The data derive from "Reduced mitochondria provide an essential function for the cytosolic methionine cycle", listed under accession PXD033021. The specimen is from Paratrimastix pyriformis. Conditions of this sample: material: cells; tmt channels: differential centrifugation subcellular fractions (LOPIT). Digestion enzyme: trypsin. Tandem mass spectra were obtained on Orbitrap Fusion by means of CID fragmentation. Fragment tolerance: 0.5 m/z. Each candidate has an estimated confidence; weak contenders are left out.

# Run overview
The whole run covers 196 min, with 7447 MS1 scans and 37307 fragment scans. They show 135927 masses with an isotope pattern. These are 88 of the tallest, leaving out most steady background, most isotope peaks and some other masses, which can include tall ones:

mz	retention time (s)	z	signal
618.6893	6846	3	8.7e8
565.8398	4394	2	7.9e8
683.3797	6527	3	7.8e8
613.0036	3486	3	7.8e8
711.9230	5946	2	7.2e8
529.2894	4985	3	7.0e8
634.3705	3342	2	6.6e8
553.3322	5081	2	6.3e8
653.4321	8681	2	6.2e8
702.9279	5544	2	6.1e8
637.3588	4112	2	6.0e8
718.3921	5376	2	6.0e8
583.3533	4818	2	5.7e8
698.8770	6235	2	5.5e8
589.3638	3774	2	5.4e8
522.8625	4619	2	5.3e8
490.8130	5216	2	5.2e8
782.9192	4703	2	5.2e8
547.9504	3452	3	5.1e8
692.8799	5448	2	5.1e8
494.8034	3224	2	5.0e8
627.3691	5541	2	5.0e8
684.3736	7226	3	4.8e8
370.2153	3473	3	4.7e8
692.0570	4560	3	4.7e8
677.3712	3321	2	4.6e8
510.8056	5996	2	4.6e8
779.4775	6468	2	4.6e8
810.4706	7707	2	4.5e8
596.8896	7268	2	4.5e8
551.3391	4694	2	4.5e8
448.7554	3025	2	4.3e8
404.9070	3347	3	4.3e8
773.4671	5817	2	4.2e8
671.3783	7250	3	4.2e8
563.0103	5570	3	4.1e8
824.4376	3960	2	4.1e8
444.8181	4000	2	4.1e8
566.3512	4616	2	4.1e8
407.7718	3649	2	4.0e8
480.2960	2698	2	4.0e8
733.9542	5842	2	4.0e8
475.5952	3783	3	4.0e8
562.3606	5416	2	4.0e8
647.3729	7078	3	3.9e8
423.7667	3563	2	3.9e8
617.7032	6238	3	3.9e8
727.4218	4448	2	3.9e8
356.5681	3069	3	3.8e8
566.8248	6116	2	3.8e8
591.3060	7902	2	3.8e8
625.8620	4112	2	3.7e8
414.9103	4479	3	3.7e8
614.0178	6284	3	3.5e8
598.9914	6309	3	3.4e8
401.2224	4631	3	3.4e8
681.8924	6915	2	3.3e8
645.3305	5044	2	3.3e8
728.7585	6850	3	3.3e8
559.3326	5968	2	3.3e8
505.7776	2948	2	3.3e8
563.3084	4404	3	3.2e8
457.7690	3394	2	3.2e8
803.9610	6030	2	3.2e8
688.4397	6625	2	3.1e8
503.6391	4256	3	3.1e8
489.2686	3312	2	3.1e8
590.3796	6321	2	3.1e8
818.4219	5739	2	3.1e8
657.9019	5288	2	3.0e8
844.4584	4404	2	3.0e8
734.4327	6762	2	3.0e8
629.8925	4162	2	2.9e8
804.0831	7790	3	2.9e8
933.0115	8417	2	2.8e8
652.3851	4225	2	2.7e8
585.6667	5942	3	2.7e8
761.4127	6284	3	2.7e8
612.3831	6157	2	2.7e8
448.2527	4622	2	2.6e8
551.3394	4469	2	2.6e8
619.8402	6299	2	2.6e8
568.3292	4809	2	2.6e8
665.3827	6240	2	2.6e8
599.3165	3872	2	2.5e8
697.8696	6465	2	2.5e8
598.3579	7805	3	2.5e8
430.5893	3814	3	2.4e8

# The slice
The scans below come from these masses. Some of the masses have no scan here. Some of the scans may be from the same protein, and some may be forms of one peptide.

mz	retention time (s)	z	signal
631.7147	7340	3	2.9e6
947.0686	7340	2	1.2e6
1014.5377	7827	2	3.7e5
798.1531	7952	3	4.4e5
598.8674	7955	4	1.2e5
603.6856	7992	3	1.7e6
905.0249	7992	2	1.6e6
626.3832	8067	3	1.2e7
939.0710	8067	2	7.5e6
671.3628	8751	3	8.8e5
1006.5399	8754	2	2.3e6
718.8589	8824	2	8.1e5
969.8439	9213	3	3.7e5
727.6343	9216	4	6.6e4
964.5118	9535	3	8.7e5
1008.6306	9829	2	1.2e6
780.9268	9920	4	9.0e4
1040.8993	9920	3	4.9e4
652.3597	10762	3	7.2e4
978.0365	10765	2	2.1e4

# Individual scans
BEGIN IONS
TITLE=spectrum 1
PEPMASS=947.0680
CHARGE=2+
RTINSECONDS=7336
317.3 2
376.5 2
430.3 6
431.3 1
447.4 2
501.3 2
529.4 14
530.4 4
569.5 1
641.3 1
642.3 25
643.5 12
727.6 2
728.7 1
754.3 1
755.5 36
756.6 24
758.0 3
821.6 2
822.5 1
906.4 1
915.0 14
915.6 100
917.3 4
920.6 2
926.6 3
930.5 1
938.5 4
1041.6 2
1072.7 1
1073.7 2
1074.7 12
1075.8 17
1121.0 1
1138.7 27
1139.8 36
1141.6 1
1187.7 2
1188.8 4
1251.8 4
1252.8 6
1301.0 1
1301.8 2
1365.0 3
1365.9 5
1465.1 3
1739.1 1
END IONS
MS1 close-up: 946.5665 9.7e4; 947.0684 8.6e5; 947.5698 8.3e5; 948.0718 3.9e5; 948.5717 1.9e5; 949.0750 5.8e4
Peak annotations:
447.4	y2
1138.7	y9
1251.8	y10
1365.0	y11
317.3	b1
529.4	b3
642.3	b4
755.5	b5
1072.7	b8
501.3	a3
727.6	a5
530.4	b3 iso1
643.5	b4 iso1
Best hit: [TMT6plex]-SLVIIPGYGM[Oxidation]AVAK[TMT6plex] (firm)

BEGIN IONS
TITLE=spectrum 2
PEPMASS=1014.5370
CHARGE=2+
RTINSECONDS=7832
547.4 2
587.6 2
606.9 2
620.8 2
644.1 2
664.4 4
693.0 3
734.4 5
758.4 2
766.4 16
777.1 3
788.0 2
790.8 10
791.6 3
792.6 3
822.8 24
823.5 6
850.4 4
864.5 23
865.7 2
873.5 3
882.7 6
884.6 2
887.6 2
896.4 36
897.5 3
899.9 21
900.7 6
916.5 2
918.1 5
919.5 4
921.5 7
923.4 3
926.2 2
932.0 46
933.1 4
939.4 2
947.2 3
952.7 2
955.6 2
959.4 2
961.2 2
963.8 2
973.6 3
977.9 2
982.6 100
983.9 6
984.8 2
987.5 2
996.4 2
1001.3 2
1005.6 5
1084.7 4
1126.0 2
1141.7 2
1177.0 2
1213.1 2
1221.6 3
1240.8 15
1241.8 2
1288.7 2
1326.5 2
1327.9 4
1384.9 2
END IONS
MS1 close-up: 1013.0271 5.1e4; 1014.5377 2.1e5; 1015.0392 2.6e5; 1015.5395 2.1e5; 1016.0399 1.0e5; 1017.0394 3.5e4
Peak annotations:
587.6	b1
921.5	b4
1084.7	b5
1141.7	b6
1240.8	b7
1327.9	b8
1384.9	b9
766.4	b10++
822.8	b11++
896.4	b12++
932.0	b13++
1005.6	p-H2O++
1241.8	b7 iso1
Best hit: [TMT6plex]-K[TMT6plex]GNYYGVSGM[Oxidation]LFAF (firm)

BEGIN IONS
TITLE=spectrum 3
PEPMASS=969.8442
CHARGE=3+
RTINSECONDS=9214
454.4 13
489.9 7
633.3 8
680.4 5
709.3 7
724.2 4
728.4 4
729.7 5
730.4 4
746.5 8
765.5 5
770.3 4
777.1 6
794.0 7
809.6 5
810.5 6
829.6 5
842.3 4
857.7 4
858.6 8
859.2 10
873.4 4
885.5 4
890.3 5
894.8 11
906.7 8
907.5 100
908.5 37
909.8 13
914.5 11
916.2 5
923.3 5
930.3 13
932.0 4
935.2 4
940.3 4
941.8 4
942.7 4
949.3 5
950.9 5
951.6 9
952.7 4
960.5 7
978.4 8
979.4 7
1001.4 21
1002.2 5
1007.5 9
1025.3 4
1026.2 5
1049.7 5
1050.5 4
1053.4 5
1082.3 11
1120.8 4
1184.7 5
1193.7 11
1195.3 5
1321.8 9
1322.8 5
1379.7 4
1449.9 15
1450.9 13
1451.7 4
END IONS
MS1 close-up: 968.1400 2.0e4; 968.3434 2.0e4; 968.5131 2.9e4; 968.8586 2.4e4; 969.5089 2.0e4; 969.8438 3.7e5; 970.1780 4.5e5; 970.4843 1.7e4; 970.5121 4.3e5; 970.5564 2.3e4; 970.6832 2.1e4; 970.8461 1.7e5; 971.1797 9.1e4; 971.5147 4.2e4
Peak annotations:
709.3	y4
810.5	y5
907.5	y6
454.4	y6++
978.4	y7
794.0	y15++
829.6	y16++
633.3	b6
746.5	b7
1007.5	b10
1193.7	b12
1321.8	b14
1449.9	b16
809.6	b18++
859.2	b19++
894.8	b20++
930.3	b21++
1001.4	b23++
960.5	y7-H2O
728.4	b7-H2O
908.5	y6 iso1
1322.8	b14 iso1
1450.9	b16 iso1
Best hit: SFVSVILGGFGEGAGAPAVAAAAPTGEM[Oxidation]K[TMT6plex] (firm)

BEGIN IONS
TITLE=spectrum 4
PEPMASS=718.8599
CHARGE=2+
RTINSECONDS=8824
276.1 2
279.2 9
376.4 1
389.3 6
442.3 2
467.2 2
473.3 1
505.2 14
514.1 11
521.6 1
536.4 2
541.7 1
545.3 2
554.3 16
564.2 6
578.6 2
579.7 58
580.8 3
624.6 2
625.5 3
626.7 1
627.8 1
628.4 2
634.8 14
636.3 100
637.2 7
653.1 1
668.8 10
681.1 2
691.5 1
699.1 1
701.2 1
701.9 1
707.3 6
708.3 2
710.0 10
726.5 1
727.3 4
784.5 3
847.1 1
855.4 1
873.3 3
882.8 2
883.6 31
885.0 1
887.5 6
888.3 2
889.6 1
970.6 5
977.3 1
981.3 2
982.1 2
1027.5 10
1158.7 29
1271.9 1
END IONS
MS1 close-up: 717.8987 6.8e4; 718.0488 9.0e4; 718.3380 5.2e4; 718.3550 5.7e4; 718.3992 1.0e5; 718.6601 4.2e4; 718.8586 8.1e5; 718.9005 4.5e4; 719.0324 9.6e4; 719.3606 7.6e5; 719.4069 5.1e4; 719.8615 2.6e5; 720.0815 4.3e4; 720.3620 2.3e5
Peak annotations:
279.2	y2
467.2	y4
554.3	y5
873.3	y8
564.2	b3
727.3	b4
784.5	b5
883.6	b6
970.6	b7
1027.5	b8
1158.7	b9
710.0	p-H2O++
Best hit: [TMT6plex]-GNYYGVSGMLF (firm)

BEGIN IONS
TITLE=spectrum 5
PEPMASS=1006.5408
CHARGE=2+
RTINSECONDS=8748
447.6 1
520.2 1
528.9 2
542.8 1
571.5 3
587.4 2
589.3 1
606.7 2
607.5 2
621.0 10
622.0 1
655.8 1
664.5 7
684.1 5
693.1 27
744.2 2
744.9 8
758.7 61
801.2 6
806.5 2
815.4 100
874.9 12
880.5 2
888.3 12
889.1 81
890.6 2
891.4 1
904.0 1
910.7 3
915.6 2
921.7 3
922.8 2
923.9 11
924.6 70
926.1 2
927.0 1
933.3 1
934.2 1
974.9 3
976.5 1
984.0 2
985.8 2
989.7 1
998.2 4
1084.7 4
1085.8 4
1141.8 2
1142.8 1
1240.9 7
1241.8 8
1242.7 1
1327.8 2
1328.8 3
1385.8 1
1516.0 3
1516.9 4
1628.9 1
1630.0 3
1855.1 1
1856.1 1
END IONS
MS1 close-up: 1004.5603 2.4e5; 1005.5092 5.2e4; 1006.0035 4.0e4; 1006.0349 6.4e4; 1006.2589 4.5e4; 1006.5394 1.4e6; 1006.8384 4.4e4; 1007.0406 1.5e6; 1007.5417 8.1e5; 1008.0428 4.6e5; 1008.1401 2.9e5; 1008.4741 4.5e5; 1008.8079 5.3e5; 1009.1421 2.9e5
Against scan 2, this peptide measures about 15.99 Da lighter. Shared peaks include that scan's b4, b5, b6, b7 and b8. Shifted by that mass, divided by the ion's charge: scan 2's b12++ to 888.3, b13++ to 923.9.
Peak annotations:
758.7	b3
921.7	b4
1084.7	b5
1141.8	b6
1240.9	b7
621.0	b7++
1327.8	b8
664.5	b8++
693.1	b9++
1516.0	b10
815.4	b11++
888.3	b12++
923.9	b13++
910.7	y9-H2O
922.8	b4 iso1
1142.8	b6 iso1
Best hit: [TMT6plex]-K[TMT6plex]GNYYGVSGMLFAF (firm)

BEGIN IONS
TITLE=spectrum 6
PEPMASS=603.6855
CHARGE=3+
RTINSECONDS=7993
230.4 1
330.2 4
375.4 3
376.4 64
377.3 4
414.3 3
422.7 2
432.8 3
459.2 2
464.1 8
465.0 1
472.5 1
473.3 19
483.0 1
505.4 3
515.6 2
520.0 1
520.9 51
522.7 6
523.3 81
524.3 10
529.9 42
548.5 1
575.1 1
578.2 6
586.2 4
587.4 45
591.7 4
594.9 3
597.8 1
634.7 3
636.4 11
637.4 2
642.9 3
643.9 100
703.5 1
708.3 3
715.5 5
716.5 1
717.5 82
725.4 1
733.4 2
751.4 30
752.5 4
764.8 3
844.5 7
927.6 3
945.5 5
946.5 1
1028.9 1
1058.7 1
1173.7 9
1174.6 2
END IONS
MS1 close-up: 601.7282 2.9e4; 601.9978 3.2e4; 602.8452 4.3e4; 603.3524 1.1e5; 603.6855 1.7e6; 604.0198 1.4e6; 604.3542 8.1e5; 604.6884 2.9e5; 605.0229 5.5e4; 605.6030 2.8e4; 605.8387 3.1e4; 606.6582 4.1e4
Peak annotations:
376.4	y1
523.3	y2
636.4	y3
751.4	y4
432.8	y5++
414.3	b2
715.5	b5
844.5	b6
945.5	b7
473.3	b7++
1058.7	b8
529.9	b8++
1173.7	b9
587.4	b9++
643.9	b10++
717.5	b11++
505.4	y2-H2O
733.4	y4-H2O
464.1	b7-H2O++
520.9	b8-H2O++
578.2	b9-H2O++
377.3	y1 iso1
524.3	y2 iso1
637.4	y3 iso1
716.5	b5 iso1
752.5	y4 iso1
946.5	b7 iso1
1174.6	b9 iso1
Best hit: [TMT6plex]-AITAQ[Deamidated]ETIDLFK[TMT6plex] (firm)

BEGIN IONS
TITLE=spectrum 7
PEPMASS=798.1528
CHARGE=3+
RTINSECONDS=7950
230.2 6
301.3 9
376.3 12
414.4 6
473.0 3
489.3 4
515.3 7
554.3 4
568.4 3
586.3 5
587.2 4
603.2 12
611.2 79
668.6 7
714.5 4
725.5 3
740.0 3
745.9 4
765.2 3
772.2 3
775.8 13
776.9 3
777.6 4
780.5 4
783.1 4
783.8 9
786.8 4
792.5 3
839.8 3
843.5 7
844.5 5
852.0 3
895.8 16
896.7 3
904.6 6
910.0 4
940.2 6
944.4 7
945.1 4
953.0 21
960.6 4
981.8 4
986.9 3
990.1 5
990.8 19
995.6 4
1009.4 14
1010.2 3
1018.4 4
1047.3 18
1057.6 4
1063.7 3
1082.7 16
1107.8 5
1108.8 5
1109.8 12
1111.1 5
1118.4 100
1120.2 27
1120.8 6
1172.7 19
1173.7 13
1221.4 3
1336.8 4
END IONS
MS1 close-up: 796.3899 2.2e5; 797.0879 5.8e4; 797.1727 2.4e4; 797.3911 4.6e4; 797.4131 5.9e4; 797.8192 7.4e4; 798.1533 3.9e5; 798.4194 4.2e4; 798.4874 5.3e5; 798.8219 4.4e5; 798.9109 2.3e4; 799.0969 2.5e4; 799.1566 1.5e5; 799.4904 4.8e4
Relative to scan 6, the neutral mass is about 583.40 Da heavier. The peaks in common include that scan's b2, b7++ and y1. Moved by the same mass, divided by the ion's charge: scan 6's b11++ to 1009.4 (b14++ here).
Peak annotations:
376.3	y1
489.3	y2
960.6	y4
1107.8	y5
611.2	y6++
668.6	y7++
775.8	y9++
990.1	y13++
301.3	b1
414.4	b2
515.3	b3
714.5	b5
843.5	b6
473.0	b7++
1057.6	b8
1172.7	b9
895.8	b12++
953.0	b13++
1009.4	b14++
568.4	b4-H2O
603.2	y11+++ or y3
1173.7	b9 iso1
Best hit: [TMT6plex]-AITAQETIDLFK[TMT6plex]NIK[TMT6plex] (firm)

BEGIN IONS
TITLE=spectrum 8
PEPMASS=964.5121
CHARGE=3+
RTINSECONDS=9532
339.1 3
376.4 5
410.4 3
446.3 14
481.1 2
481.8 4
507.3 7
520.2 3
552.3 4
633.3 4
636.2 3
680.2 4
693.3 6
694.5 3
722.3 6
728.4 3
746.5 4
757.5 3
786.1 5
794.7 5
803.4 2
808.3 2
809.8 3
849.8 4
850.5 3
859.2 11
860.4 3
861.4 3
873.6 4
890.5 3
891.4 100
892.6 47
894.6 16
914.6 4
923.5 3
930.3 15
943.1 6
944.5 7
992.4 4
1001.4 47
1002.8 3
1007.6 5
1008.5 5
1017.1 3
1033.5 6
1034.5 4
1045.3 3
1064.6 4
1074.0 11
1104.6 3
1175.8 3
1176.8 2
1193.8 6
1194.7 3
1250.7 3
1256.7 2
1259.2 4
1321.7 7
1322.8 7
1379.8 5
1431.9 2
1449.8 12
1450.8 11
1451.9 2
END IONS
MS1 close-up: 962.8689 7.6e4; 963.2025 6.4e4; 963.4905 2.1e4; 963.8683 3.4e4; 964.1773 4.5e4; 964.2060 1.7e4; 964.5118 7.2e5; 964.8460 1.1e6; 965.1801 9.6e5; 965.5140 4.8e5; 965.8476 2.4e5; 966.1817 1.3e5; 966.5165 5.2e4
Relative to scan 3, this peptide measures about 16.00 Da lighter. The peaks in common include scan 3's b10, b12, b14, b16, b19++, b20++, b21++ and b23++. Shifted by that mass, divided by the ion's charge: that scan's y4 to 693.3, y6 to 891.4, y6++ to 446.3, y15++ to 786.1.
Peak annotations:
376.4	y1
507.3	y2
693.3	y4
891.4	y6
446.3	y6++
1033.5	y8
1104.6	y9
757.5	y14++
786.1	y15++
914.6	y18++
943.1	y19++
1045.3	y21++
1074.0	y22++
520.2	b5
633.3	b6
746.5	b7
803.4	b8
1007.6	b10
1064.6	b11
1193.8	b12
1250.7	b13
1321.7	b14
1449.8	b16
859.2	b19++
894.6	b20++
930.3	b21++
1001.4	b23++
873.6	y6-H2O
1256.7	y11-H2O
694.5	y4 iso1
892.6	y6 iso1
1034.5	y8 iso1
1194.7	b12 iso1
1322.8	b14 iso1
1450.8	b16 iso1
Best hit: SFVSVILGGFGEGAGAPAVAAAAPTGEMK[TMT6plex] (firm)

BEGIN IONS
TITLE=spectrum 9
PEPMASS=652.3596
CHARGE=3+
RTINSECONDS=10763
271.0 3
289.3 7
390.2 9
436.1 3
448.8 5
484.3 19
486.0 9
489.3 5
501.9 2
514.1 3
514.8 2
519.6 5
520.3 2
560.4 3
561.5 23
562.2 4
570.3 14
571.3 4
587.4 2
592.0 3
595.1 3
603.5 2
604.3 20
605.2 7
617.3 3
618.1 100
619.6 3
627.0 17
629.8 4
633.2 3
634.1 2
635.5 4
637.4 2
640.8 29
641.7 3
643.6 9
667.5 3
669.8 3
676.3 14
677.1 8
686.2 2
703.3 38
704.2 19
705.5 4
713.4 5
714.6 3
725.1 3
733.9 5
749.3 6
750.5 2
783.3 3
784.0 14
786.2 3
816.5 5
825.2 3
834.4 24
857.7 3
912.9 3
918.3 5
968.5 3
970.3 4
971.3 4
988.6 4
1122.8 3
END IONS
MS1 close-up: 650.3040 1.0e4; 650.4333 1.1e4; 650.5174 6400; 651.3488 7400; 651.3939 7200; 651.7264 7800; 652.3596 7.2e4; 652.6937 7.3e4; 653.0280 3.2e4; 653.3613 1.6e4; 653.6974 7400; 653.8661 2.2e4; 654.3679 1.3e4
Peak annotations:
390.2	y3
489.3	y4
604.3	y5
703.3	y6
816.5	y7
988.6	y9
484.3	b7++
570.3	b9++
627.0	b10++
676.3	b11++
733.9	b12++
834.4	b14++
486.0	y9-H2O++
561.5	b9-H2O++
618.1	b10-H2O++
605.2	y5 iso1
704.2	y6 iso1
Best hit: [TMT6plex]-GMLFAFAATLVDVTNR (firm)

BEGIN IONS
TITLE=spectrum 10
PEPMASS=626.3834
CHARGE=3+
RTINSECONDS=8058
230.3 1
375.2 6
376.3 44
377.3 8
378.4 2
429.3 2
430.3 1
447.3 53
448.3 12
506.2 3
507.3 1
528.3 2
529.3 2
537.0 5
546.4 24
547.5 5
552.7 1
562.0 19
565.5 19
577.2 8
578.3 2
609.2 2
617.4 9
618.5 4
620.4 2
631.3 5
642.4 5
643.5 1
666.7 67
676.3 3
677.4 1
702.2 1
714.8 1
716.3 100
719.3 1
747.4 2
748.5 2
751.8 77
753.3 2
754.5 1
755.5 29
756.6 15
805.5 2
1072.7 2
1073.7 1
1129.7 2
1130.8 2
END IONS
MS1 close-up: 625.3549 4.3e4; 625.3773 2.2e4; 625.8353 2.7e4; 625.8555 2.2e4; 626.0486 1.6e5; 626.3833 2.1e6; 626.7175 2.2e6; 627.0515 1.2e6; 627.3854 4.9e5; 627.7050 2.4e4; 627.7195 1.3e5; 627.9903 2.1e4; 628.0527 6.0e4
Against scan 1, this peptide measures about 15.99 Da lighter. The peaks in common include that scan's b4, b5, b8 and y2.
Peak annotations:
376.3	y1
447.3	y2
546.4	y3
617.4	y4
375.2	y5++
805.5	y6
562.0	y9++
642.4	b4
755.5	b5
1072.7	b8
537.0	b8++
1129.7	b9
565.5	b9++
666.7	b11++
716.3	b12++
751.8	b13++
429.3	y2-H2O
377.3	y1 iso1
448.3	y2 iso1
547.5	y3 iso1
643.5	b4 iso1
756.6	b5 iso1
1073.7	b8 iso1
1130.8	b9 iso1
Best hit: [TMT6plex]-SLVIIPGYGMAVAK[TMT6plex] (firm)

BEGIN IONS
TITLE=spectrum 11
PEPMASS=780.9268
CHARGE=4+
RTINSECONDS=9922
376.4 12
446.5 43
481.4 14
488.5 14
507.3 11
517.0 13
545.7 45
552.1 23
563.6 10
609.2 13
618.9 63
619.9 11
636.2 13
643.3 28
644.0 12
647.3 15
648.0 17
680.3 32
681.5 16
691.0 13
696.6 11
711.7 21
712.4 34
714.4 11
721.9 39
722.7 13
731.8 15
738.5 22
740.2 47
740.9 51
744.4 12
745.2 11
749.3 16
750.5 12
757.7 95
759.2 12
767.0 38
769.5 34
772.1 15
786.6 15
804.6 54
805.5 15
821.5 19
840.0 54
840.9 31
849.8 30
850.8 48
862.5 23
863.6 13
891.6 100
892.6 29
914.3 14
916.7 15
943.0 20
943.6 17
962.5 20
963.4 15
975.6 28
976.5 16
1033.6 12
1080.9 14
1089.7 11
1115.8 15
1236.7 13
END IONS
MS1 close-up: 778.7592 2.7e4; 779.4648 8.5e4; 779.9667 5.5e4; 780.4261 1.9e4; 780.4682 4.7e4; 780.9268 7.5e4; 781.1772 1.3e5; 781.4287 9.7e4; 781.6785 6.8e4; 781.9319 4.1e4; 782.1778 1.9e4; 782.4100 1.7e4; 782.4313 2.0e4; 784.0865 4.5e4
Against scan 8, the neutral mass is about 229.16 Da heavier. Shared peaks include that scan's y1, y2, y6, y6++, y8, y14++ and y19++. Shifted by that mass, divided by the ion's charge: scan 8's b5 to 749.3, b6 to 862.5, b7 to 975.6, b10 to 1236.7, b23++ to 1115.8.
Peak annotations:
376.4	y1
507.3	y2
636.2	y3
891.6	y6
446.5	y6++
962.5	y7
1033.6	y8
721.9	y13++
757.7	y14++
821.5	y16++
849.8	y17++
943.0	y19++
749.3	b5
862.5	b6
975.6	b7
1089.7	b9
1236.7	b10
804.6	b15++
840.0	b16++
1115.8	b23++
767.0	b14-H2O++
863.6	b6 iso1
892.6	y6 iso1
976.5	b7 iso1
Best hit: [TMT6plex]-SFVSVILGGFGEGAGAPAVAAAAPTGEMK[TMT6plex] (firm)

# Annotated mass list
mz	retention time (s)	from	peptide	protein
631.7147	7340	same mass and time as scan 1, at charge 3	[TMT6plex]-SLVIIPGYGM[Oxidation]AVAK[TMT6plex]	NAD(P) transhydrogenase, mitochondrial (B0F474)
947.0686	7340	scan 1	[TMT6plex]-SLVIIPGYGM[Oxidation]AVAK[TMT6plex]	NAD(P) transhydrogenase, mitochondrial (B0F474)
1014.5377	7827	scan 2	[TMT6plex]-K[TMT6plex]GNYYGVSGM[Oxidation]LFAF	NAD(P) transhydrogenase, mitochondrial (B0F474)
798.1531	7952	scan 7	[TMT6plex]-AITAQETIDLFK[TMT6plex]NIK[TMT6plex]	NAD(P) transhydrogenase, mitochondrial (B0F474)
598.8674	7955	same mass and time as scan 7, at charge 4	[TMT6plex]-AITAQETIDLFK[TMT6plex]NIK[TMT6plex]	NAD(P) transhydrogenase, mitochondrial (B0F474)
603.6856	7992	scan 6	[TMT6plex]-AITAQ[Deamidated]ETIDLFK[TMT6plex]	NAD(P) transhydrogenase, mitochondrial (B0F474)
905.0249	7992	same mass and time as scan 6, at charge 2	[TMT6plex]-AITAQ[Deamidated]ETIDLFK[TMT6plex]	NAD(P) transhydrogenase, mitochondrial (B0F474)
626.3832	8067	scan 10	[TMT6plex]-SLVIIPGYGMAVAK[TMT6plex]	NAD(P) transhydrogenase, mitochondrial (B0F474)
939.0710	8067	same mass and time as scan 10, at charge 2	[TMT6plex]-SLVIIPGYGMAVAK[TMT6plex]	NAD(P) transhydrogenase, mitochondrial (B0F474)
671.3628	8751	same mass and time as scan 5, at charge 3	[TMT6plex]-K[TMT6plex]GNYYGVSGMLFAF	NAD(P) transhydrogenase, mitochondrial (B0F474)
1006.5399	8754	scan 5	[TMT6plex]-K[TMT6plex]GNYYGVSGMLFAF	NAD(P) transhydrogenase, mitochondrial (B0F474)
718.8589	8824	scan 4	[TMT6plex]-GNYYGVSGMLF	NAD(P) transhydrogenase, mitochondrial (B0F474)
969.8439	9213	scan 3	SFVSVILGGFGEGAGAPAVAAAAPTGEM[Oxidation]K[TMT6plex]	NAD(P) transhydrogenase, mitochondrial (B0F474)
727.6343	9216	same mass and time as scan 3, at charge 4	SFVSVILGGFGEGAGAPAVAAAAPTGEM[Oxidation]K[TMT6plex]	NAD(P) transhydrogenase, mitochondrial (B0F474)
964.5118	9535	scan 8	SFVSVILGGFGEGAGAPAVAAAAPTGEMK[TMT6plex]	NAD(P) transhydrogenase, mitochondrial (B0F474)
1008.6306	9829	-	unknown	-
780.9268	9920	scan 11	[TMT6plex]-SFVSVILGGFGEGAGAPAVAAAAPTGEMK[TMT6plex]	NAD(P) transhydrogenase, mitochondrial (B0F474)
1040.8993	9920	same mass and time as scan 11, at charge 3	[TMT6plex]-SFVSVILGGFGEGAGAPAVAAAAPTGEMK[TMT6plex]	NAD(P) transhydrogenase, mitochondrial (B0F474)
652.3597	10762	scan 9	[TMT6plex]-GMLFAFAATLVDVTNR	NAD(P) transhydrogenase, mitochondrial (B0F474)
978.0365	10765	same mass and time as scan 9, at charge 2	[TMT6plex]-GMLFAFAATLVDVTNR	NAD(P) transhydrogenase, mitochondrial (B0F474)

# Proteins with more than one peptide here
- Scans 1, 2, 3, 4, 5, 6, 7, 8, 9, 10 and 11: 7 peptides of NAD(P) transhydrogenase, mitochondrial (PAPYR_8461, B0F474). These scans cover residues 47-70 and 299-356 of its 1151 residues.